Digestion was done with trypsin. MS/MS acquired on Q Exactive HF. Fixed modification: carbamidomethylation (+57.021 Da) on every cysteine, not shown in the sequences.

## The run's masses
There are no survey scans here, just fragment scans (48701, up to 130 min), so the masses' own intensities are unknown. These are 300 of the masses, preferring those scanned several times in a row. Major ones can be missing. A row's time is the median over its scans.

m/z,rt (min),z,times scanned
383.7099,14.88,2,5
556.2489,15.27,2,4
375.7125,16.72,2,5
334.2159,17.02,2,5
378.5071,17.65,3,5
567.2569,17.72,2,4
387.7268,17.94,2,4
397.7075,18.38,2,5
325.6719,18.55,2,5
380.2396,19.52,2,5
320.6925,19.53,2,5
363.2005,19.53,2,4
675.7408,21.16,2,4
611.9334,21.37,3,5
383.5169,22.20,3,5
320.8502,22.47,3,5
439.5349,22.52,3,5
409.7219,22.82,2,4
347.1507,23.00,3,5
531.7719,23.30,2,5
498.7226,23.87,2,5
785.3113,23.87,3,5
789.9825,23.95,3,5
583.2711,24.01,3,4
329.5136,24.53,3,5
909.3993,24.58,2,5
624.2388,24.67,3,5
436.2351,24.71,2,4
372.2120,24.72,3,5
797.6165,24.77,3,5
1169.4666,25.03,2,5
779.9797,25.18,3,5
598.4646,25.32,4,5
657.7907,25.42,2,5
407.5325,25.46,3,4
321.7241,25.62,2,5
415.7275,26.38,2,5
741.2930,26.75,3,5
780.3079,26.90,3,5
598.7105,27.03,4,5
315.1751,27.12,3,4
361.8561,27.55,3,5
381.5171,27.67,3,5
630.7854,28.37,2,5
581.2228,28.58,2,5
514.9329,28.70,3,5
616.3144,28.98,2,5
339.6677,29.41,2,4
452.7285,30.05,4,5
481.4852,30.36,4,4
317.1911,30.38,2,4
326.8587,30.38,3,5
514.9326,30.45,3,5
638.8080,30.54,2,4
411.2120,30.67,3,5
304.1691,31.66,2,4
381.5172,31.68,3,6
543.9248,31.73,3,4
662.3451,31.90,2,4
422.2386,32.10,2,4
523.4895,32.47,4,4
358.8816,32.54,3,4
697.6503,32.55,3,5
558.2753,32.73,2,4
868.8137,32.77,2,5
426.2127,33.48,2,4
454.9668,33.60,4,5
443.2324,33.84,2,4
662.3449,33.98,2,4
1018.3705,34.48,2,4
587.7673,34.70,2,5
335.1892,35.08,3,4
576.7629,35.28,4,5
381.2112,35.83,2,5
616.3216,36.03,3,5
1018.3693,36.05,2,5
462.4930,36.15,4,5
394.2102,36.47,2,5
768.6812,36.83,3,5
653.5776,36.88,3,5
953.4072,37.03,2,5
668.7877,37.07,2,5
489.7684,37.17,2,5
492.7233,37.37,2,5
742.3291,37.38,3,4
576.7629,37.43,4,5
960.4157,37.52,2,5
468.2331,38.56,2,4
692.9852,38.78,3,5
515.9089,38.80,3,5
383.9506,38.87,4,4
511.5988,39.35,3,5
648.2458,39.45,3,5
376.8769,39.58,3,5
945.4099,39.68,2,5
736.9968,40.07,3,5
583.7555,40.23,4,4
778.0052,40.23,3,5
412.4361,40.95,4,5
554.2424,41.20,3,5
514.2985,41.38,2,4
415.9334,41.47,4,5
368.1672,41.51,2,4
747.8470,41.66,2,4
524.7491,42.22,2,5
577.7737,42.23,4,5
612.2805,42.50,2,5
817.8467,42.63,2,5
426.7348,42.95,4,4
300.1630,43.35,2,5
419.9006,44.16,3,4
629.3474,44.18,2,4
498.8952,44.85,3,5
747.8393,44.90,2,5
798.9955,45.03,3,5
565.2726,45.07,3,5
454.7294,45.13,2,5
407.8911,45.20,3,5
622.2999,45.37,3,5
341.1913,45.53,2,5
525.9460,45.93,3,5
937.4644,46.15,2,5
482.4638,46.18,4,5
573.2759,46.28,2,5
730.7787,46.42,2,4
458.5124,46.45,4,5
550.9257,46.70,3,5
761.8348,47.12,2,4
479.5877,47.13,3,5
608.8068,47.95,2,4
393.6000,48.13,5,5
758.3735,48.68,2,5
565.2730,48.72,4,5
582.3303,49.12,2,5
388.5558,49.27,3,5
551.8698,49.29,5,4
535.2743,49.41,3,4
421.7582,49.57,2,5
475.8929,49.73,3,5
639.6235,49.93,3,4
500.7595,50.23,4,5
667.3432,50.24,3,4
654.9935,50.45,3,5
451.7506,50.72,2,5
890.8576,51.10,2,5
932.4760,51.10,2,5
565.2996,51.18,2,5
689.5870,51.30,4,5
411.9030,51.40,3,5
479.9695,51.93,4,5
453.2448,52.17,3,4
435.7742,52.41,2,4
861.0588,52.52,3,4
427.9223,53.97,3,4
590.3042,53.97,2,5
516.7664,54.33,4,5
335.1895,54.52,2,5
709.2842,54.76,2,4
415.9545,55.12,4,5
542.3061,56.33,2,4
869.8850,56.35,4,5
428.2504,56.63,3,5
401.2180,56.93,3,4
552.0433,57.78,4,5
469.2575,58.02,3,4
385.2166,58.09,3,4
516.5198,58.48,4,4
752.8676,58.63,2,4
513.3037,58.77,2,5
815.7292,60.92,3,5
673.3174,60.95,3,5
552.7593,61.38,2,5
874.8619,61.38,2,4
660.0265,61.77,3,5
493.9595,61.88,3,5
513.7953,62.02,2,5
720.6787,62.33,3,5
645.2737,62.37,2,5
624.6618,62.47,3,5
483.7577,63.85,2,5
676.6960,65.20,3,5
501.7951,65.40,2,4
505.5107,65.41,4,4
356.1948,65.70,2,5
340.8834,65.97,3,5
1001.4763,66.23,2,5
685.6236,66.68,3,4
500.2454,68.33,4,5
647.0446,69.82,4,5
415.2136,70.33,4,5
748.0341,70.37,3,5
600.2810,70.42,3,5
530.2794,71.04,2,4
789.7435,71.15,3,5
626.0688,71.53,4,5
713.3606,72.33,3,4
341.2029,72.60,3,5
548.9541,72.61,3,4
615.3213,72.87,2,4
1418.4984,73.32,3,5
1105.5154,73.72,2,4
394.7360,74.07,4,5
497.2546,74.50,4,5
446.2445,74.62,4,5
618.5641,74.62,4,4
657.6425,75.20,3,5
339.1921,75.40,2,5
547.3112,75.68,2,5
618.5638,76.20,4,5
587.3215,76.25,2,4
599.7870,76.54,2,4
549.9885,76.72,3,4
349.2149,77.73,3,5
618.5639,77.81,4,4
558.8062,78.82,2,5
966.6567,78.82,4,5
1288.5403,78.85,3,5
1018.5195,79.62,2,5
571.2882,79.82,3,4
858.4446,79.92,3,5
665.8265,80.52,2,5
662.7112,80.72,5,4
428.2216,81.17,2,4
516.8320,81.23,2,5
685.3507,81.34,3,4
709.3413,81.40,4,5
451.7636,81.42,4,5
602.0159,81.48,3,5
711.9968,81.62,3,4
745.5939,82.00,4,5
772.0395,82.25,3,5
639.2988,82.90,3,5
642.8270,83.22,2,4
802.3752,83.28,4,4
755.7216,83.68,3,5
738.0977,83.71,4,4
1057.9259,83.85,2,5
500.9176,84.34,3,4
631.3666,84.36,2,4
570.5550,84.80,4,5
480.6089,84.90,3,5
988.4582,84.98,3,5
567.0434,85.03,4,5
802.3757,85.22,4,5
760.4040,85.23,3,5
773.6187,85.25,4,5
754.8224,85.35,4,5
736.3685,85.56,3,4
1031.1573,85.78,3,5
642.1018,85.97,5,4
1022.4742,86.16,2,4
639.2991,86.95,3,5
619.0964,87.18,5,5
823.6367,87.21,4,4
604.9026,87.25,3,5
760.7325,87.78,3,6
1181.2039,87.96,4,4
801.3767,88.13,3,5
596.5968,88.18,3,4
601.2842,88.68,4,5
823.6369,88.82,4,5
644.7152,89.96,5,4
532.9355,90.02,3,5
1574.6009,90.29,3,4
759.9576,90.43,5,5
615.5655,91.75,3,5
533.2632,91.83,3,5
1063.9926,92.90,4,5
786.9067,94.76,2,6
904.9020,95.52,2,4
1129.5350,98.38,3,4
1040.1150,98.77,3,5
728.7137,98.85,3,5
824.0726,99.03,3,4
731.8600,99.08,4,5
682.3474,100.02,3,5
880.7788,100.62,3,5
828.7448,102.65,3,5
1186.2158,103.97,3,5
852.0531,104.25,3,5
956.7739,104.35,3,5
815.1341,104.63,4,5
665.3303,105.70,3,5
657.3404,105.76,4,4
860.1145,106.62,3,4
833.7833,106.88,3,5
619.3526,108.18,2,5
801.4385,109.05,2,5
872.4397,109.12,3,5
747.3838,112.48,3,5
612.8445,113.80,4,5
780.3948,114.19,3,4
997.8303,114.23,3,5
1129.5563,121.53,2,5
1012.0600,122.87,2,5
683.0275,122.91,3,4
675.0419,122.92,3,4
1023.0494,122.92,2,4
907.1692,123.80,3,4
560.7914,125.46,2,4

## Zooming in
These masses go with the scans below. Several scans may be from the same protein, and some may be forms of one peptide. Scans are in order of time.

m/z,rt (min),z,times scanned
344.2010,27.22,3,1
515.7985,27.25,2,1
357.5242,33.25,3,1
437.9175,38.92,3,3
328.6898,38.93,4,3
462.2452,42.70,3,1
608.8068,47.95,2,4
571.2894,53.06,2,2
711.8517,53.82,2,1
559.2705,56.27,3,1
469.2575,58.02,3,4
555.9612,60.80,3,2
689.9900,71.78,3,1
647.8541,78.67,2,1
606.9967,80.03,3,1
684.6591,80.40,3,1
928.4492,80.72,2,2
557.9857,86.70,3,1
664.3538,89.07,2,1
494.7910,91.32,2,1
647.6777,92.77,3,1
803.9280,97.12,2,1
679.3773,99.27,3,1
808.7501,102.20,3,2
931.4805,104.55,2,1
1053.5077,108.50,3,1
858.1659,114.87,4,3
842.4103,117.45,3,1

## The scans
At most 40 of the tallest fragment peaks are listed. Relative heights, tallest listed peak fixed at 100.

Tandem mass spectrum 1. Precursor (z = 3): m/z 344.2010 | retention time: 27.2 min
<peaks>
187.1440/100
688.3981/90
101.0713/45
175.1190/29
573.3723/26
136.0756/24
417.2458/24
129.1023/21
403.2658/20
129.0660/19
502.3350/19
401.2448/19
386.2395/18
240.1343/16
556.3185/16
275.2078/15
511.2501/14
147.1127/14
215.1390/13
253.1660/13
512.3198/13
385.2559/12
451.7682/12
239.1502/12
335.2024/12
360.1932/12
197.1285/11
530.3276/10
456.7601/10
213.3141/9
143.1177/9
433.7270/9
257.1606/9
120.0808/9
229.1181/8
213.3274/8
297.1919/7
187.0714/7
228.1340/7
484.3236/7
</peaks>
Peak labels:
y1 +K 147.1127
y2 +K 275.2078
y3 +Q 403.2658
y4 +V 502.3350
y5 +A 573.3723
y6 +D 688.3981
y7 2+ +L 401.2448
y8 2+ +T 451.7682
b2 +GA 129.0660
y1-H2O 129.1023
y3-H2O 385.2559
y3-NH3 386.2395
y4-H2O 484.3236
b6-H2O 511.2501
a2 101.0713
internal DA 187.0714
internal TL-CO 187.1440
internal TL-H2O 197.1285
internal TL 215.1390
internal VQ 228.1340
internal LD 229.1181
internal QK 257.1606
First choice: GATLDAVQKK
Confidence in the match: 99%

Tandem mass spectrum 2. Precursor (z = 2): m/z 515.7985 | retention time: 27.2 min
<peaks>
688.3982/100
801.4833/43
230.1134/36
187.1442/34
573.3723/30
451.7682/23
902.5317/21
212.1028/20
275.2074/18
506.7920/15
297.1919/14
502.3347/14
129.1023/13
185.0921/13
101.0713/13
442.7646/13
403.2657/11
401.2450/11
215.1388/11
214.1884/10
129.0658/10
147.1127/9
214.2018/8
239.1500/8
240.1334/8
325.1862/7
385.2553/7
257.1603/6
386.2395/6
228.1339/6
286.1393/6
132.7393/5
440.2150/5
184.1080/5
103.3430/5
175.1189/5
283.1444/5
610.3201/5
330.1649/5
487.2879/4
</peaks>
Same neutral mass as scan 1, in a different charge state and at about the same time. Shared peaks include scan 1's y1, y2, y3, y4, y5, y6, y7 2+ and y8 2+.
Peak labels:
y1 +K 147.1127
y2 +K 275.2074
y3 +Q 403.2657
y4 +V 502.3347
y5 +A 573.3723
y6 +D 688.3982
y7 +L 801.4833
y7 2+ 401.2450
y8 +T 902.5317
y8 2+ 451.7682
y9 2+ +A 487.2879
b2 +GA 129.0658
b3 +T 230.1134
y1-H2O 129.1023
y3-H2O 385.2553
y3-NH3 386.2395
y8-H2O 2+ 442.7646
b3-H2O 212.1028
b4-H2O 325.1862
b5-H2O 440.2150
b7-H2O 610.3201
a2 101.0713
p-H2O 2+ 506.7920
internal TL-CO 187.1442
internal TL 215.1388
internal VQ 228.1339
internal QK 257.1603
internal DAV 286.1393
internal TLD 330.1649
First choice: GATLDAVQKK
Confidence in the match: 99%

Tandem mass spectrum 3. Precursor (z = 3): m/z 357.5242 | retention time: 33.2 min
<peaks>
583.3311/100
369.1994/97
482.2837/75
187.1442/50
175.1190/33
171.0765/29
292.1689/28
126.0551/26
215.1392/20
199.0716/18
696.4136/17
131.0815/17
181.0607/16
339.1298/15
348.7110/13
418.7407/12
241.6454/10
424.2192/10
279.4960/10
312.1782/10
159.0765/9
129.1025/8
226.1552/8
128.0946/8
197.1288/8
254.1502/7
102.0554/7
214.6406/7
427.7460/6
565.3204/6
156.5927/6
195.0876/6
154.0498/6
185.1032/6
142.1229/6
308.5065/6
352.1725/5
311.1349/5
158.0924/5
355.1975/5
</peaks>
Peak labels:
y1 +R 175.1190
y2 +H 312.1782
y2 2+ 156.5927
y3 +G 369.1994
y3 2+ 185.1032
y4 +L 482.2837
y4 2+ 241.6454
y5 +T 583.3311
y5 2+ 292.1689
y6 +I 696.4136
y6 2+ 348.7110
y8 2+ +GT 427.7460
y1-NH3 158.0924
y3-NH3 352.1725
y5-H2O 565.3204
y8-H2O 2+ 418.7407
b2-H2O 199.0716
a1 102.0554
internal GT-CO 131.0815
internal GT 159.0765
internal TI-CO 187.1442
internal GH 195.0876
internal TI-H2O 197.1288
internal TI 215.1392
First choice: ESGTITLGHR
Confidence in the match: 99%

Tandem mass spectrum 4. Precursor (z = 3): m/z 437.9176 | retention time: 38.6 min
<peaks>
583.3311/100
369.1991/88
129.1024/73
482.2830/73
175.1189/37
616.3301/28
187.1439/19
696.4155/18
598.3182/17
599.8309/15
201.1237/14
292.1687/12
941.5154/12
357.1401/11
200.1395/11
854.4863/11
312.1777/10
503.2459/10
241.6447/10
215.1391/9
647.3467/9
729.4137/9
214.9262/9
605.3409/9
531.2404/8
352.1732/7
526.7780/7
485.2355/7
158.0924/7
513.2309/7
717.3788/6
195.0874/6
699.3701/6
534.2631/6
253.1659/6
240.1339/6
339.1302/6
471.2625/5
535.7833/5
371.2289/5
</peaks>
Relative to scan 3, this peptide measures about 241.18 Da heavier. Recurring here: that scan's y1, y2, y3, y4, y4 2+, y5, y5 2+ and y6.
Peak labels:
y1 +R 175.1189
y2 +H 312.1777
y3 +G 369.1991
y4 +L 482.2830
y4 2+ 241.6447
y5 +T 583.3311
y5 2+ 292.1687
y6 +I 696.4155
y8 +GT 854.4863
y9 +S 941.5154
y9 2+ 471.2625
y10 2+ +E 535.7833
y11 2+ +K 599.8309
b3 +IKE 371.2289
b6 +SGT 616.3301
b7 +I 729.4137
y1-NH3 158.0924
y3-NH3 352.1732
y10-H2O 2+ 526.7780
b6-H2O 598.3182
internal TI-CO 187.1439
internal GH 195.0874
internal TI 215.1391
First choice: IKESGTITLGHR
Confidence in the match: 99%

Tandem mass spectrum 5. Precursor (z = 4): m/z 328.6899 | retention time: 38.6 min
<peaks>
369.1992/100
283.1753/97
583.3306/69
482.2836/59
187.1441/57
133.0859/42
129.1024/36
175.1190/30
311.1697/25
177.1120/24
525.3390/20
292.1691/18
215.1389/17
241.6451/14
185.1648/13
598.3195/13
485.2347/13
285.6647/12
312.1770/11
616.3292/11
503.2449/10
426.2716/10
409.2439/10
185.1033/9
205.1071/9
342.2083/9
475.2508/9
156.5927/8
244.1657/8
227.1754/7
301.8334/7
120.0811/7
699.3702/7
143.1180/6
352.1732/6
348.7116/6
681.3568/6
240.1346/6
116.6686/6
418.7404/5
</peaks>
The same neutral mass as scan 4, at another charge and at about the same time. Recurring here: scan 4's b6, y1, y2, y3, y4, y4 2+, y5 and y5 2+.
Peak labels:
y1 +R 175.1190
y2 +H 312.1770
y2 2+ 156.5927
y3 +G 369.1992
y3 2+ 185.1033
y4 +L 482.2836
y4 2+ 241.6451
y5 +T 583.3306
y5 2+ 292.1691
y6 2+ +I 348.7116
b6 616.3292
y3-NH3 352.1732
y8-H2O 2+ 418.7404
b3-H2O 2+ 177.1120
b6-H2O 598.3195
internal TI-CO 187.1441
internal TI 215.1389
First choice: IKESGTITLGHR
Confidence in the match: 99%

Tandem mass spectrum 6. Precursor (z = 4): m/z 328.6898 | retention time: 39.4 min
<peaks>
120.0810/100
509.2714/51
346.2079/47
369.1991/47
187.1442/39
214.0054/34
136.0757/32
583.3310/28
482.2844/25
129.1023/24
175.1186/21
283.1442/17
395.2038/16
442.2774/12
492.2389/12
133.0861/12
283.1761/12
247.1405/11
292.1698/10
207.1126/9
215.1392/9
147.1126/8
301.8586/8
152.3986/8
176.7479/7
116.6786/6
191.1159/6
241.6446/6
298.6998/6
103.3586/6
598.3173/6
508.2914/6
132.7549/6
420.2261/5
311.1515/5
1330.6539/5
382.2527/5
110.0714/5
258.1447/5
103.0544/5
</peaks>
Same precursor as scan 5. Shared peaks include that scan's y1, y3, y4, y4 2+, y5 and y5 2+.
Peak labels:
y1 +R 175.1186
y3 +GH 369.1991
y4 +L 482.2844
y4 2+ 241.6446
y5 +T 583.3310
y5 2+ 292.1698
b5 2+ 258.1447
b6-H2O 598.3173
imm. H 110.0714
First choice: IKESGTITLGHR
Confidence in the match: 90%

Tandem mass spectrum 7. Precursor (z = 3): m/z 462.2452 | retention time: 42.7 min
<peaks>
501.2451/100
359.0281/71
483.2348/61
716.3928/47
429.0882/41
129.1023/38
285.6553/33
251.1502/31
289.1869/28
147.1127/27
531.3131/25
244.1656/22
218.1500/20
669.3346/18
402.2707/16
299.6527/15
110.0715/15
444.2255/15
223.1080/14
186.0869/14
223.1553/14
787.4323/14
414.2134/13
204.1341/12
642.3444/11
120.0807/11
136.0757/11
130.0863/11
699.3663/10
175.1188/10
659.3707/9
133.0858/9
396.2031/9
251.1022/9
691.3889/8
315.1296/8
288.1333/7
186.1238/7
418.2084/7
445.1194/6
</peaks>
Peak labels:
y1 +K 147.1127
y2 +A 218.1500
y3 +A 289.1869
y4 +I 402.2707
y5 +E 531.3131
y6 +Q 659.3707
y7 +G 716.3928
y8 +A 787.4323
b2 +HL 251.1502
b3 +Y 414.2134
b4 +S 501.2451
b5 2+ +P 299.6527
b6 +A 669.3346
y1-H2O 129.1023
y1-NH3 130.0863
y6-NH3 642.3444
y7-NH3 699.3663
b3-H2O 396.2031
b4-H2O 483.2348
a2 223.1553
internal GQ 186.0869
internal YS-CO 223.1080
internal YS 251.1022
internal GQE 315.1296
imm. H 110.0715
imm. Y 136.0757
First choice: HLYSPAGQEIAAK
Confidence in the match: 99%

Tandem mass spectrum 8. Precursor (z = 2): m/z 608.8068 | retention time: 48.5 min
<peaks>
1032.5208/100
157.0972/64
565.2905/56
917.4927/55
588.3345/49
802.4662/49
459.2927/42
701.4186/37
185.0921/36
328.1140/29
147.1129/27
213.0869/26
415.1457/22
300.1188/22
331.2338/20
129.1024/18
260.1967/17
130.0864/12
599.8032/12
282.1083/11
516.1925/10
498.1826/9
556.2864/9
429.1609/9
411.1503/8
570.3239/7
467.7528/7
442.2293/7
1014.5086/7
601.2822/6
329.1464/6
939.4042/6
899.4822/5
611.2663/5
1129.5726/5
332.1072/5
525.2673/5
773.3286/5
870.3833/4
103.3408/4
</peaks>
Peak labels:
y1 +K 147.1129
y2 +I 260.1967
y3 +A 331.2338
y4 +Q 459.2927
y5 +E 588.3345
y6 +I 701.4186
b5 516.1925
y1-H2O 129.1024
y1-NH3 130.0864
y5-H2O 570.3239
b5-H2O 498.1826
b6-H2O 611.2663
b9-H2O 939.4042
p-H2O 2+ 599.8032
internal EQA 329.1464
internal AIEQ 442.2293
First choice: DDVDAIEQAIK
Confidence in the match: 99%

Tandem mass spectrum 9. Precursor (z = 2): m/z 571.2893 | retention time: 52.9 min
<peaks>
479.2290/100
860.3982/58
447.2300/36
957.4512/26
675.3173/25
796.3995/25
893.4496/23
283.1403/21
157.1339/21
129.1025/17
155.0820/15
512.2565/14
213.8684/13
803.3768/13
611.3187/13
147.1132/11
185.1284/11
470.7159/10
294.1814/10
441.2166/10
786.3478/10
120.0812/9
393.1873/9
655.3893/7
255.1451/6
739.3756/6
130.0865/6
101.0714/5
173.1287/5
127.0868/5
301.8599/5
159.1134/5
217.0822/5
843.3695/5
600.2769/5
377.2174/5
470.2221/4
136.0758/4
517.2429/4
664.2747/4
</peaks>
Peak labels:
y1 +K 147.1132
y2 +F 294.1814
y3 +M[+15.9949] 441.2166
y4 +A 512.2565
y5 +Y 675.3173
y6 +Q 803.3768
y7 +G 860.3982
y8 +P 957.4512
y8 2+ 479.2290
b2 +LA 185.1284
y1-H2O 129.1025
y1-NH3 130.0865
y3-CH4SO 377.2174
y5-CH4SO 611.3187
y6-CH4SO 739.3756
y6-NH3 786.3478
y7-CH4SO 796.3995
y7-NH3 843.3695
y8-CH4SO 893.4496
y8-CH4SO 2+ 447.2300
y8-NH3 2+ 470.7159
a2 157.1339
internal PG-CO 127.0868
internal PG 155.0820
internal PGQ 283.1403
internal PGQYA 517.2429
internal PGQYAM[+15.9949] 664.2747
imm. Q 101.0714
imm. F 120.0812
imm. Y 136.0758
First choice: LAPGQYAM[+15.9949]FK
Confidence in the match: 99%

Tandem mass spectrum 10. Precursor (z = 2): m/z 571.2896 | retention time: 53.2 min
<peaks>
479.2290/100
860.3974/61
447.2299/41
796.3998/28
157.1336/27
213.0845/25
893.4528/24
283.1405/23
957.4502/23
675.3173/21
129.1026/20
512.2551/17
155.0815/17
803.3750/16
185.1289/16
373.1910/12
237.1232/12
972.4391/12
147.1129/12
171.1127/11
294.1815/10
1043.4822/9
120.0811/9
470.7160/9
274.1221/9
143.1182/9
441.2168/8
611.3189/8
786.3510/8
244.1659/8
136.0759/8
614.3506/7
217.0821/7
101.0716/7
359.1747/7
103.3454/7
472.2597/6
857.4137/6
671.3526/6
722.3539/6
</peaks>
Same precursor as scan 9 and at about the same time. The peaks in common include scan 9's y2, y3, y4, y5, y6, y7, y8 and y8 2+.
Peak labels:
y1 +K 147.1129
y2 +F 294.1815
y3 +M[+15.9949] 441.2168
y4 +A 512.2551
y5 +Y 675.3173
y6 +Q 803.3750
y7 +G 860.3974
y8 +P 957.4502
y8 2+ 479.2290
b2 +LA 185.1289
y1-H2O 129.1026
y5-CH4SO 611.3189
y6-NH3 786.3510
y7-CH4SO 796.3998
y8-CH4SO 893.4528
y8-CH4SO 2+ 447.2299
y8-NH3 2+ 470.7160
a2 157.1336
internal PG 155.0815
internal PGQ 283.1405
imm. Q 101.0716
imm. F 120.0811
imm. Y 136.0759
First choice: LAPGQYAM[+15.9949]FK
Confidence in the match: 99%

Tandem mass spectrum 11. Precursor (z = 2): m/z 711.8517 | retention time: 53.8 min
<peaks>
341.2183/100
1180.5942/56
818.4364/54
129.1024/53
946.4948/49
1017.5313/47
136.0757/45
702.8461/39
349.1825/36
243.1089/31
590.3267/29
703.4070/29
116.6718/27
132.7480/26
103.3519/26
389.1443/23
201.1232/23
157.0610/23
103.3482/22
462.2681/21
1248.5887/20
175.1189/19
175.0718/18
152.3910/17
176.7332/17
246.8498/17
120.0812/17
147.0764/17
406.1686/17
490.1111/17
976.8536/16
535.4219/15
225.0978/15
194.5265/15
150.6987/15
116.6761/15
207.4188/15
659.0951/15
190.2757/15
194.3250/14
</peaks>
Peak labels:
y1 +R 175.1189
y3 +SS 349.1825
y4 +I 462.2681
y5 +Q 590.3267
y6 +L 703.4070
y7 +D 818.4364
y8 +Q 946.4948
y9 +A 1017.5313
y10 +Y 1180.5942
b2 +QN 243.1089
b3 +Y 406.1686
b11 1248.5887
b2-H2O 225.0978
b3-NH3 389.1443
p-H2O 2+ 702.8461
internal SS-CO 147.0764
internal SS-H2O 157.0610
internal SS 175.0718
internal IS 201.1232
imm. Y 136.0757
First choice: QNYAQDLQISSR
Confidence in the match: 99%

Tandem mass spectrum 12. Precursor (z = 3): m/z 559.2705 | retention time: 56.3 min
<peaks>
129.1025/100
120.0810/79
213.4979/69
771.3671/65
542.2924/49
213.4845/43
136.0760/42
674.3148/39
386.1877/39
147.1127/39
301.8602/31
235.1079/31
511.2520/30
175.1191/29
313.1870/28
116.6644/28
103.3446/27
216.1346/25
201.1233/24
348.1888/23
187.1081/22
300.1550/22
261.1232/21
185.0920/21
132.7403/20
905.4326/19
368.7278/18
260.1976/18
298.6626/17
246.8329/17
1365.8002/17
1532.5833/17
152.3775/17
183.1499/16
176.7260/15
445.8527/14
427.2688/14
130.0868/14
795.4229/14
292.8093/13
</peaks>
Peak labels:
y1 +K 147.1127
y3 +SN 348.1888
y4 +Y 511.2520
y5 +Y 674.3148
y6 +P 771.3671
y6 2+ 386.1877
b4 427.2688
b5 +D 542.2924
b8 +FTD 905.4326
y1-H2O 129.1025
y1-NH3 130.0868
b2-H2O 2+ 120.0810
imm. Y 136.0760
First choice: KQAVDFTDPYYSNK
Confidence in the match: 99%

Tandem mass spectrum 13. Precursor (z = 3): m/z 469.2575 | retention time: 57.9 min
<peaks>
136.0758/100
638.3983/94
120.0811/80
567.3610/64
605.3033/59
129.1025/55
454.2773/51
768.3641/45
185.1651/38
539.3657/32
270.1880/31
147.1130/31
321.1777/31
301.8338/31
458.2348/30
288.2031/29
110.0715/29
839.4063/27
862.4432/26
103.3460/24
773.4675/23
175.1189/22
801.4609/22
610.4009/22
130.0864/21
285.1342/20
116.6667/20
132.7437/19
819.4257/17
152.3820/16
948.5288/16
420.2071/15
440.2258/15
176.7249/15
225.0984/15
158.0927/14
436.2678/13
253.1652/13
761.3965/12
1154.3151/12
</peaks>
Peak labels: nothing assigned
First choice: unknown

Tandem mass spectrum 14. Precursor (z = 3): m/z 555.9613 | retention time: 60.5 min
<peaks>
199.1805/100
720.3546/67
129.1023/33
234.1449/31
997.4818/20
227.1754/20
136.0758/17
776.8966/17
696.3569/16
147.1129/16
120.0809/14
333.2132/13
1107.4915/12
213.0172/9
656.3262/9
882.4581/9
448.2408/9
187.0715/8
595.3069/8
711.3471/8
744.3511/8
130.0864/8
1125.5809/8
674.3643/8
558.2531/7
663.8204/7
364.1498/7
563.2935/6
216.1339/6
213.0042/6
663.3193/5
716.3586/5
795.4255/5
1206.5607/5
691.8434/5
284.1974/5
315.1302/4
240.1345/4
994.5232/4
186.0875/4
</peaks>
Peak labels:
y1 +K 147.1129
y2 +S 234.1449
y3 +V 333.2132
y4 +D 448.2408
y5 +F 595.3069
y6 +T 696.3569
y7 +V 795.4255
y8 +S 882.4581
y9 +D 997.4818
y10 +K 1125.5809
y10 2+ 563.2935
y12 2+ +GE 656.3262
y13 2+ +A 691.8434
y14 2+ +G 720.3546
y15 2+ +I 776.8966
b2 +II 227.1754
b3 +G 284.1974
y1-H2O 129.1023
y1-NH3 130.0864
y2-H2O 216.1339
y14-H2O 2+ 711.3471
a2 199.1805
internal GAG 186.0875
internal GE 187.0715
internal GAGE 315.1302
internal TFD 364.1498
imm. F 120.0809
First choice: IIGAGEKDSVTFDVSK
Confidence in the match: 99%

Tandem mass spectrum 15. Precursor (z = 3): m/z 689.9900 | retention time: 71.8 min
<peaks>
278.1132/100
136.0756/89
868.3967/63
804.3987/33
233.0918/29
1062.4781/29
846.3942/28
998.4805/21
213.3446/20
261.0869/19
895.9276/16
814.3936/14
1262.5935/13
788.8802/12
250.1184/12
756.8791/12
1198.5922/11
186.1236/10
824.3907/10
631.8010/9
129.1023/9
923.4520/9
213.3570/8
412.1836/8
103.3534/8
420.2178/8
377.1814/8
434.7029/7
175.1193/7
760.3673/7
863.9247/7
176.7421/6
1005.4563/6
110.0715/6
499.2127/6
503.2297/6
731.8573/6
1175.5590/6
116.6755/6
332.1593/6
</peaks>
Peak labels:
y1 +R 175.1193
y4 +TGS 420.2178
y8 868.3967
y8 2+ 434.7029
y9 +H 1005.4563
y9 2+ 503.2297
y10 +G 1062.4781
y11 +I 1175.5590
y12 +S 1262.5935
y12 2+ 631.8010
y14 2+ +SI 731.8573
y15 2+ +G 760.3673
y16 2+ +G 788.8802
y17 2+ +N[+0.9840] 846.3942
y18 2+ +V 895.9276
b2 +YN 278.1132
b3 +V 377.1814
y8-CH4SO 804.3987
y10-CH4SO 998.4805
y12-CH4SO 1198.5922
y16-CH4SO 2+ 756.8791
y17-CH4SO 2+ 814.3936
y18-CH4SO 2+ 863.9247
b2-NH3 261.0869
a2 250.1184
imm. H 110.0715
imm. Y 136.0756
First choice: YNVN[+0.9840]GGSISIGHPFGM[+15.9949]TGSR
Confidence in the match: 90%

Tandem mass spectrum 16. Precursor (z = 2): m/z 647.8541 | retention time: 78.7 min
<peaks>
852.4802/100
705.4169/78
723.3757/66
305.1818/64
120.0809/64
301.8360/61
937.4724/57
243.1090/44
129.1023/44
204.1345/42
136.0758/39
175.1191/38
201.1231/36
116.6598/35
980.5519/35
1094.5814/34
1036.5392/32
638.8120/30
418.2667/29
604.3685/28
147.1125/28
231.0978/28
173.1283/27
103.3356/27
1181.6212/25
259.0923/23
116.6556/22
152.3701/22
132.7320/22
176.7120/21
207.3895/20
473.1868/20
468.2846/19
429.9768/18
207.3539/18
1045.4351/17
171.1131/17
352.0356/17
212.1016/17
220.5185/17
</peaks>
Peak labels:
y1 +K 147.1125
y2 +G 204.1345
y3 +T 305.1818
y4 +L 418.2667
y6 +SV 604.3685
y7 +T 705.4169
y8 +F 852.4802
y9 +Q 980.5519
y10 +N 1094.5814
y11 +S 1181.6212
b2 +LS 201.1231
y1-H2O 129.1023
a2 173.1283
internal NQ 243.1090
imm. F 120.0809
First choice: LSNQFTSVLTGK
Confidence in the match: 99%

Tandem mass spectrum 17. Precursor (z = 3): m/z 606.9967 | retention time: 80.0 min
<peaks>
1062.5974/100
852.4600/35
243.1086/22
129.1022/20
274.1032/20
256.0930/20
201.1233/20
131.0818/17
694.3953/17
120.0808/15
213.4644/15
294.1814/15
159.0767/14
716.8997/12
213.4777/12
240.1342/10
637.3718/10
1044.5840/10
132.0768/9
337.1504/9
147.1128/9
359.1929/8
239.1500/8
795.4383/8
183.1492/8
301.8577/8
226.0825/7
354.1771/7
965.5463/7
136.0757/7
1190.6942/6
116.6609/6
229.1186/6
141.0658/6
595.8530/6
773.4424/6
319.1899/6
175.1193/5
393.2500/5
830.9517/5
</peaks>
Peak labels: nothing assigned
First choice: no confident match

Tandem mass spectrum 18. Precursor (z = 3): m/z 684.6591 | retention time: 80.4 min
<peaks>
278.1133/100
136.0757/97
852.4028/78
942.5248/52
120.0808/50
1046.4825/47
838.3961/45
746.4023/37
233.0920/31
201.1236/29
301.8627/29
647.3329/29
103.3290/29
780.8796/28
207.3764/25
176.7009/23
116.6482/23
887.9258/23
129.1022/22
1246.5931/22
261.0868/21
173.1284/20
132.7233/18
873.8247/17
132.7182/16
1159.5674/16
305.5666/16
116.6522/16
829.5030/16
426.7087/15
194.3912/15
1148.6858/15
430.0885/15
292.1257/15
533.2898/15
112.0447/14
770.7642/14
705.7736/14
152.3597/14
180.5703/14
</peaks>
Relative to scan 15, this peptide measures about 15.99 Da lighter. Shared peaks include scan 15's b2. Shifted by that mass, divided by the ion's charge: that scan's y8 to 852.4028, y8 2+ to 426.7087, y10 to 1046.4825, y11 to 1159.5674, y12 to 1246.5931.
Peak labels:
y8 852.4028
y8 2+ 426.7087
y10 +GH 1046.4825
y11 +I 1159.5674
y12 +S 1246.5931
y16 2+ 780.8796
y17 2+ +N[+0.9840] 838.3961
y18 2+ +V 887.9258
b2 +YN 278.1133
b2-NH3 261.0868
internal SI-CO 173.1284
internal SI 201.1236
imm. F 120.0808
imm. Y 136.0757
First choice: YNVN[+0.9840]GGSISIGHPFGMTGSR
Confidence in the match: 90%

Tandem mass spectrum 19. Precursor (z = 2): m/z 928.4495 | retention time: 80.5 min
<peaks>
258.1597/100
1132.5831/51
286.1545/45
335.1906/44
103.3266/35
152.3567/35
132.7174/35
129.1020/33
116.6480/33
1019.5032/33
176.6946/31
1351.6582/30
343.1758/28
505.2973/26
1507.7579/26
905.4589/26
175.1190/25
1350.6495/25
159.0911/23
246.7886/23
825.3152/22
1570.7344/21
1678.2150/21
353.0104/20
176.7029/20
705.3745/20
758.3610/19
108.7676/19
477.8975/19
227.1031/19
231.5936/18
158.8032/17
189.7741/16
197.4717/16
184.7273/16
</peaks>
Peak labels:
y3 +TSK 335.1906
y5 +GI 505.2973
y7 +EA 705.3745
y9 +AE 905.4589
y10 +N 1019.5032
y11 +L 1132.5831
y13 +AM[+15.9949] 1350.6495
y15 +GY 1570.7344
b2 +WV 286.1545
b3 +G 343.1758
y1-H2O 129.1020
a2 258.1597
imm. W 159.0911
y13 13C 1351.6582
First choice: WVGYAM[+15.9949]LNAEEAGITSK
Confidence in the match: 99%

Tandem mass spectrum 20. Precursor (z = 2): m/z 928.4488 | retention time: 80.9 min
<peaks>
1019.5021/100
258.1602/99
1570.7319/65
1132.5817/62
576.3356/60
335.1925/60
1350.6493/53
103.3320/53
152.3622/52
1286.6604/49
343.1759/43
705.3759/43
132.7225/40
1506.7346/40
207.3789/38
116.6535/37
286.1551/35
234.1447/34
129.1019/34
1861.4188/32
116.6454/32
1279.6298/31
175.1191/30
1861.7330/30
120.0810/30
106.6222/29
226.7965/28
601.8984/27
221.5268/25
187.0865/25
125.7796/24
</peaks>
Same precursor as scan 19 and at about the same time. Shared peaks include scan 19's b2, b3, y3, y7, y10, y11, y13 and y15.
Peak labels:
y2 +SK 234.1447
y3 +T 335.1925
y6 +AGI 576.3356
y7 +E 705.3759
y10 +NAE 1019.5021
y11 +L 1132.5817
y12 +M[+15.9949] 1279.6298
y13 +A 1350.6493
y15 +GY 1570.7319
b2 +WV 286.1551
b3 +G 343.1759
y1-H2O 129.1019
y13-CH4SO 1286.6604
y15-CH4SO 1506.7346
a2 258.1602
First choice: WVGYAM[+15.9949]LNAEEAGITSK
Confidence in the match: 99%

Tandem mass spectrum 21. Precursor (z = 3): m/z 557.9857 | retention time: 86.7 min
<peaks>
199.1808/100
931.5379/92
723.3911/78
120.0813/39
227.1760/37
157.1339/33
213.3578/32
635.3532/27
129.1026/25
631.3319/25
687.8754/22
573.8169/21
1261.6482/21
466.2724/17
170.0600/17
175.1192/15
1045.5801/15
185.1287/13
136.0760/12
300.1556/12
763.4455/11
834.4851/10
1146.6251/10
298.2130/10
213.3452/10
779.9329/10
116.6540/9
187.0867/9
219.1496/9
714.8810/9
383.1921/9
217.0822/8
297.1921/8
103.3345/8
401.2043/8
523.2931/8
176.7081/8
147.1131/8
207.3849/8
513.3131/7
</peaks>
Peak labels:
y1 +R 175.1192
y5 635.3532
y6 +K 763.4455
y7 +A 834.4851
y8 +P 931.5379
y8 2+ 466.2724
y9 +N 1045.5801
y9 2+ 523.2931
y10 +T 1146.6251
y10 2+ 573.8169
y11 +D 1261.6482
y11 2+ 631.3319
y12 2+ +I 687.8754
y13 2+ +A 723.3911
y14 2+ +I 779.9329
b2 +II 227.1760
b3 +A 298.2130
y13-NH3 2+ 714.8810
a2 199.1808
internal IA-CO 157.1339
internal IA 185.1287
internal DT 217.0822
internal PAK 297.1921
internal AID 300.1556
internal AIDT 401.2043
imm. F 120.0813
First choice: IIAIDTNPAKFELAR
Confidence in the match: 99%

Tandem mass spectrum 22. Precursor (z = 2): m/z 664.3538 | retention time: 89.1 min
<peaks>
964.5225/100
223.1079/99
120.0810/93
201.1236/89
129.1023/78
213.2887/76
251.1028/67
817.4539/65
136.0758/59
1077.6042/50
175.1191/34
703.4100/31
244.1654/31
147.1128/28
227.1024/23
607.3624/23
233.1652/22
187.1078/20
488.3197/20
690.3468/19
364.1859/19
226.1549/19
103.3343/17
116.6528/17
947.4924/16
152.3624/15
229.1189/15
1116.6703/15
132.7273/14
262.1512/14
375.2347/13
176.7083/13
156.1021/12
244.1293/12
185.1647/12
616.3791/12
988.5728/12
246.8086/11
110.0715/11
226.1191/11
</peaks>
Peak labels:
y1 +R 175.1191
y2 +S 262.1512
y3 +L 375.2347
y4 +L 488.3197
y5 +Q 616.3791
y6 +S 703.4100
y7 +N 817.4539
y8 +F 964.5225
y9 +L 1077.6042
b2 +SY 251.1028
b3 +L 364.1859
y8-NH3 947.4924
a2 223.1079
internal LS 201.1236
imm. F 120.0810
imm. Y 136.0758
First choice: SYLFNSQLLSR
Confidence in the match: 99%

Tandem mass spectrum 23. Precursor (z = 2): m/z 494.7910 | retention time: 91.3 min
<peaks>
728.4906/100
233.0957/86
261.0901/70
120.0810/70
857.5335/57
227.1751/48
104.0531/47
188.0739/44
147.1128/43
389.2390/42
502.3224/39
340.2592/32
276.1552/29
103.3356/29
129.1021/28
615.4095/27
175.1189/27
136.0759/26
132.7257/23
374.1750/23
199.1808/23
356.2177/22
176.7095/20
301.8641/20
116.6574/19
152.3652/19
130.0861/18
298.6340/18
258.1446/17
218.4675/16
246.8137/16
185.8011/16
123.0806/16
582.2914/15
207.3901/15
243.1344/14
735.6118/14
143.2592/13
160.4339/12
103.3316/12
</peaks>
Peak labels:
y1 +K 147.1128
y2 +E 276.1552
y3 +L 389.2390
y4 +L 502.3224
y5 +I 615.4095
y6 +L 728.4906
y7 +Q[+0.9840] 857.5335
b2 +MQ[+0.9840] 261.0901
b3 +L 374.1750
y1-H2O 129.1021
y1-NH3 130.0861
y2-H2O 258.1446
a2 233.0957
internal LI-CO 199.1808
internal LI 227.1751
internal Q[+0.9840]L 243.1344
internal LIL 340.2592
internal Q[+0.9840]LI 356.2177
imm. M 104.0531
First choice: MQ[+0.9840]LILLEK
Confidence in the match: 70%
Could also be: MQ[+0.9840]IILLEK (25%)

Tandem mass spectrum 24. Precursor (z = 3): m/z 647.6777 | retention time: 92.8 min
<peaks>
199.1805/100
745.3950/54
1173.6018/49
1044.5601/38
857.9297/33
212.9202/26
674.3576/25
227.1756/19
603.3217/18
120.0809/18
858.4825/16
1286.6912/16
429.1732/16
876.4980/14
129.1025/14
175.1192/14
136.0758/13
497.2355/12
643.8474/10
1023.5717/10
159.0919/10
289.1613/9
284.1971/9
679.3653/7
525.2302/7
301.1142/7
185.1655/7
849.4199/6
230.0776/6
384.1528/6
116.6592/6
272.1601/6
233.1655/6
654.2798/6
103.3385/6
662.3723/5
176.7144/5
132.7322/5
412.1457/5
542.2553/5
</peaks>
Peak labels:
y1 +R 175.1192
y2 +N 289.1613
y5 +GKE 603.3217
y6 +A 674.3576
y7 +A 745.3950
y8 +I 858.4825
y9 +W 1044.5601
y10 +E 1173.6018
y11 +I 1286.6912
y11 2+ 643.8474
y12 2+ +A 679.3653
y16 2+ 857.9297
b2 +LI 227.1756
b3 +G 284.1971
y16-NH3 2+ 849.4199
a2 199.1805
internal DN 230.0776
internal ADN 301.1142
imm. W 159.0919
First choice: LIGADNAIEWIAAGKENR
Confidence in the match: 99%

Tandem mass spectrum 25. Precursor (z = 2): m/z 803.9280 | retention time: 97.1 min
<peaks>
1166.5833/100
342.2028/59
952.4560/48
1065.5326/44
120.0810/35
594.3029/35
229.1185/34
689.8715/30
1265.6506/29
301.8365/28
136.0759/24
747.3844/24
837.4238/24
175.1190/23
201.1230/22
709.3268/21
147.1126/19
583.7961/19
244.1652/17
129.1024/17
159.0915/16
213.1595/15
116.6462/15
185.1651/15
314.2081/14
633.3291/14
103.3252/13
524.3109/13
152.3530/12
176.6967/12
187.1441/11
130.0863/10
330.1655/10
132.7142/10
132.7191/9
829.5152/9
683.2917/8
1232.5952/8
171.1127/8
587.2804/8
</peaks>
Peak labels:
y1 +K 147.1126
y5 594.3029
y6 +D 709.3268
y7 +K 837.4238
y8 +D 952.4560
y9 +I 1065.5326
y10 +T 1166.5833
y10 2+ 583.7961
y11 +V 1265.6506
y11 2+ 633.3291
y12 2+ +L 689.8715
y13 2+ +D 747.3844
b2 +LD 229.1185
b3 +L 342.2028
y1-H2O 129.1024
y1-NH3 130.0863
b5-H2O 524.3109
a2 201.1230
a3 314.2081
internal LV-CO 185.1651
internal LV 213.1595
internal TID 330.1655
imm. F 120.0810
imm. W 159.0915
First choice: LDLVTIDKDFGGWK
Confidence in the match: 99%

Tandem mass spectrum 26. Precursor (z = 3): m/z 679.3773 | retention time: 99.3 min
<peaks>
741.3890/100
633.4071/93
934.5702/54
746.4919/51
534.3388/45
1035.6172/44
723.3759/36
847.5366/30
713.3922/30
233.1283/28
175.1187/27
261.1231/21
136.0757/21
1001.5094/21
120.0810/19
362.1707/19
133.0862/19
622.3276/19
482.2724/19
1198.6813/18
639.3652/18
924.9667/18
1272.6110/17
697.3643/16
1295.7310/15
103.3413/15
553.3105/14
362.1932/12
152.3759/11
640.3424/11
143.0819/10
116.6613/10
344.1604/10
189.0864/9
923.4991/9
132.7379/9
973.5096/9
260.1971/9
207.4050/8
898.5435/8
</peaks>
Peak labels:
y1 +R 175.1187
y4 +FLV 534.3388
y5 +V 633.4071
y6 +I 746.4919
y7 +T 847.5366
y8 +S 934.5702
y9 +T 1035.6172
y10 +Y 1198.6813
y11 +P 1295.7310
b4 482.2724
b5 +A 553.3105
b6 +S 640.3424
b7 +T 741.3890
b9 +PY 1001.5094
y11-H2O 2+ 639.3652
b4-NH3 2+ 233.1283
b6-H2O 622.3276
b7-H2O 723.3759
b7-H2O 2+ 362.1932
b12-H2O 1272.6110
a7 713.3922
a9 973.5096
internal ST 189.0864
internal PY 261.1231
internal TPY-H2O 344.1604
internal TPY 362.1707
imm. F 120.0810
imm. Y 136.0757
First choice: RLPDASTPYTSTIVFLVR
Confidence in the match: 99%

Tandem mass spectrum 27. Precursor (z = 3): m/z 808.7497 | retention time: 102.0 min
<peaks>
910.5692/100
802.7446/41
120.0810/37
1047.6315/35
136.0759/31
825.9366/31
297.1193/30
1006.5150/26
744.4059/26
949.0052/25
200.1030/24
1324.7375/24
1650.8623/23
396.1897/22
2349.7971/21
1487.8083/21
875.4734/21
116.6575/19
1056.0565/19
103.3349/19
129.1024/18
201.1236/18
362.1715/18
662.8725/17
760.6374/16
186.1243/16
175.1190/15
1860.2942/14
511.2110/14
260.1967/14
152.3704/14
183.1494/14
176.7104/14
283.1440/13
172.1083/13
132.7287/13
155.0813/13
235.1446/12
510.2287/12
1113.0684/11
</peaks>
Peak labels:
y1 +R 175.1190
y8 910.5692
y9 +H 1047.6315
y12 +GGY 1324.7375
y12 2+ 662.8725
y13 +Y 1487.8083
y13 2+ 744.4059
y14 +Y 1650.8623
y14 2+ 825.9366
y15 2+ +V 875.4734
y16 2+ +F 949.0052
y17 2+ +D 1006.5150
y18 2+ +V 1056.0565
y19 2+ +N 1113.0684
b2 +QA 200.1030
b3-NH3 297.1193
b4-NH3 396.1897
b5-H2O 510.2287
b5-NH3 511.2110
a2 172.1083
p-H2O 3+ 802.7446
internal VDF 362.1715
imm. F 120.0810
imm. Y 136.0759
First choice: QANVDFVYYGGYHPELGLILR
Confidence in the match: 99%

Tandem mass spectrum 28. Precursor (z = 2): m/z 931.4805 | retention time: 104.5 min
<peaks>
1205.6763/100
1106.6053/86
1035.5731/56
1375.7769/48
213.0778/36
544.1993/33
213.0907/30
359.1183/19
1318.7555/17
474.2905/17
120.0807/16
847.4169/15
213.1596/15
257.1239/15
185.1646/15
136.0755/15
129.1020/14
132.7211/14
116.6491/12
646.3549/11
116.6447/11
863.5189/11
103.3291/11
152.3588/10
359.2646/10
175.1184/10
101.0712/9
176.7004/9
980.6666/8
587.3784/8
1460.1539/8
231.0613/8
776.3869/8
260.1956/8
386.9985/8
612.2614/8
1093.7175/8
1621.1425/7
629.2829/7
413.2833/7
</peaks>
Peak labels: nothing assigned
First choice: no confident match

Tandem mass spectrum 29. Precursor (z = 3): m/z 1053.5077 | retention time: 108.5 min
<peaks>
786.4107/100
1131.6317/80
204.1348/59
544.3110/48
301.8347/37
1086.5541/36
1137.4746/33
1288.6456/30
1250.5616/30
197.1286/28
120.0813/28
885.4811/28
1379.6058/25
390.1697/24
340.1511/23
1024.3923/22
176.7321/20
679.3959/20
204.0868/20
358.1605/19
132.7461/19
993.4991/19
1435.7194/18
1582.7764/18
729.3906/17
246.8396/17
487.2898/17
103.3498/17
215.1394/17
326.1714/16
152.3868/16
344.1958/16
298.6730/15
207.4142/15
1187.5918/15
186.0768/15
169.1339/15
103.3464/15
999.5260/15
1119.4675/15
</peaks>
Peak labels:
y2 +GK 204.1348
y5 +PSV 487.2898
y6 +G 544.3110
y8 +GQ 729.3906
y9 +G 786.4107
y10 +V 885.4811
y11 +N 999.5260
y12 +S 1086.5541
y13 +T 1187.5918
y14 +T 1288.6456
y15 +F 1435.7194
y16 +F 1582.7764
b3 +M[+15.9949]LE 390.1697
b8 1024.3923
b9 +L 1137.4746
b10 +I 1250.5616
b11 +E 1379.6058
b2-CH4SO 197.1286
b3-CH4SO 326.1714
b9-H2O 1119.4675
internal PVF 344.1958
imm. F 120.0813
First choice: M[+15.9949]LEEQDFDLIEPVFFTTSNVGGQGPSVGK isolated at M+1
Confidence in the match: 99%

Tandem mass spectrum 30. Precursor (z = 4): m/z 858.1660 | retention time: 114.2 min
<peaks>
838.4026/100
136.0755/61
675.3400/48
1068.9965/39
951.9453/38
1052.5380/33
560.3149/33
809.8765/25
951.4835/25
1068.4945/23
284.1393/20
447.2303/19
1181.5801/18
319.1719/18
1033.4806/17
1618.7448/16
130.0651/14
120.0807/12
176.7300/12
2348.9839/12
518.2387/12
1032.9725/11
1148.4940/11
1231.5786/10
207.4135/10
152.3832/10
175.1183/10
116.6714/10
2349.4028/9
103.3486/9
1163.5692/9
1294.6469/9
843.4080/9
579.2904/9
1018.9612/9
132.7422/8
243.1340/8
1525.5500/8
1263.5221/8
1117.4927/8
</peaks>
Peak labels:
y1 +R 175.1183
y3 +SG 319.1719
y4 +Q 447.2303
y5 +L 560.3149
y6 +D 675.3400
y7 +Y 838.4026
y8 +L 951.4835
y9 +T 1052.5380
y10 +E 1181.5801
b6 579.2904
b10 1148.4940
b11 +D 1263.5221
b14 +KQV 1618.7448
b14 2+ 809.8765
b17 2+ +PWY 1032.9725
b18 2+ +A 1068.4945
y10-H2O 1163.5692
internal LE 243.1340
internal PW 284.1393
internal PWYA 518.2387
imm. Y 136.0755
b17 2+ 13C 1033.4806
b18 2+ 13C 1068.9965
First choice: VAEAHAENYYDKQVPWYALETLYDLQSGR
Confidence in the match: 99%

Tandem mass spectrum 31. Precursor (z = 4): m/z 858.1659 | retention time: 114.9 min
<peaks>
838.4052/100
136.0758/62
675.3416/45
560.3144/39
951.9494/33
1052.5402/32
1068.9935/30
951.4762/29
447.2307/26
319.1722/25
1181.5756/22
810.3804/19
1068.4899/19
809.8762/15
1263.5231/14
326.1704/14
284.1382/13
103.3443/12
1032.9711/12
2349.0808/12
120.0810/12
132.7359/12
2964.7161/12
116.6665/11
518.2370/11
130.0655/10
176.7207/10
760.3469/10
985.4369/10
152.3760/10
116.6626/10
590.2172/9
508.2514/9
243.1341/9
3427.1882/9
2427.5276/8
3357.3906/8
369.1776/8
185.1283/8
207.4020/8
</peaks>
Same precursor as scan 30. Recurring here: scan 30's y3, y4, y5, y6, y7, y8, y9 and y10.
Peak labels:
y3 +SGR 319.1722
y4 +Q 447.2307
y5 +L 560.3144
y6 +D 675.3416
y7 +Y 838.4052
y8 +L 951.4762
y9 +T 1052.5402
y10 +E 1181.5756
b5 508.2514
b9 985.4369
b11 +YD 1263.5231
b13 2+ +KQ 760.3469
b14 2+ +V 809.8762
b17 2+ +PWY 1032.9711
b18 2+ +A 1068.4899
internal AL 185.1283
internal LE 243.1341
internal PW 284.1382
internal PWYA 518.2370
imm. Y 136.0758
b14 2+ 13C 810.3804
b18 2+ 13C 1068.9935
First choice: VAEAHAENYYDKQVPWYALETLYDLQSGR
Confidence in the match: 99%

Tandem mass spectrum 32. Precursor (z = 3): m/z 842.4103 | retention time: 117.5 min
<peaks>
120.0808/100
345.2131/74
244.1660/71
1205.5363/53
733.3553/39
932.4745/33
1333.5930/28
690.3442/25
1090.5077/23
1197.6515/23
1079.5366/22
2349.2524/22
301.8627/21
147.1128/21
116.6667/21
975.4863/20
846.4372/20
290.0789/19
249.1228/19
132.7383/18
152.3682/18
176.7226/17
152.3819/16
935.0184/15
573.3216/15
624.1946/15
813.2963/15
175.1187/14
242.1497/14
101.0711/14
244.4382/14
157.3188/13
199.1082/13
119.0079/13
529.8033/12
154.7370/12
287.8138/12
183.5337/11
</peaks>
Peak labels:
y1 +K 147.1128
y2 +P 244.1660
y3 +T 345.2131
y5 +EV 573.3216
y6 +C 733.3553
y7 +L 846.4372
y8 +E 975.4863
y9 +D 1090.5077
y10 +D 1205.5363
y11 +Q 1333.5930
b2 +FT 249.1228
b6 690.3442
b8 +LE 932.4745
b9 +F 1079.5366
internal TP 199.1082
internal IQ 242.1497
internal CE 290.0789
imm. Q 101.0711
imm. F 120.0808
First choice: FTLEQALEFIQDDELCEVTPK
Confidence in the match: 99%

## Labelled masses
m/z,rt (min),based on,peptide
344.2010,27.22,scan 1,GATLDAVQKK
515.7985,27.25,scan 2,GATLDAVQKK
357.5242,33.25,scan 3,ESGTITLGHR
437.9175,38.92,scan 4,IKESGTITLGHR
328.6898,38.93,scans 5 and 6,IKESGTITLGHR
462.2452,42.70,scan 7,HLYSPAGQEIAAK
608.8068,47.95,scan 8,DDVDAIEQAIK
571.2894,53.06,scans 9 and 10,LAPGQYAM[+15.9949]FK
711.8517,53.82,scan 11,QNYAQDLQISSR
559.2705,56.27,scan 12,KQAVDFTDPYYSNK
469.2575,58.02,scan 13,unlabelled
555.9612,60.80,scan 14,IIGAGEKDSVTFDVSK
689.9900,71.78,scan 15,YNVN[+0.9840]GGSISIGHPFGM[+15.9949]TGSR
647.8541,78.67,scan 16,LSNQFTSVLTGK
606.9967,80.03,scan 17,unlabelled
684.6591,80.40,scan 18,YNVN[+0.9840]GGSISIGHPFGMTGSR
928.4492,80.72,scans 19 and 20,WVGYAM[+15.9949]LNAEEAGITSK
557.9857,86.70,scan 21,IIAIDTNPAKFELAR
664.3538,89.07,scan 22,SYLFNSQLLSR
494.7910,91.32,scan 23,MQ[+0.9840]LILLEK (I or L uncertain)
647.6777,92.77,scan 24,LIGADNAIEWIAAGKENR
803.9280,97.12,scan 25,LDLVTIDKDFGGWK
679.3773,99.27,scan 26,RLPDASTPYTSTIVFLVR
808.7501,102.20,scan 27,QANVDFVYYGGYHPELGLILR
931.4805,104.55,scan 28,unlabelled
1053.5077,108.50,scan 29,M[+15.9949]LEEQDFDLIEPVFFTTSNVGGQGPSVGK isolated at M+1
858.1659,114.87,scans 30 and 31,VAEAHAENYYDKQVPWYALETLYDLQSGR
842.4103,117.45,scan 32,FTLEQALEFIQDDELCEVTPK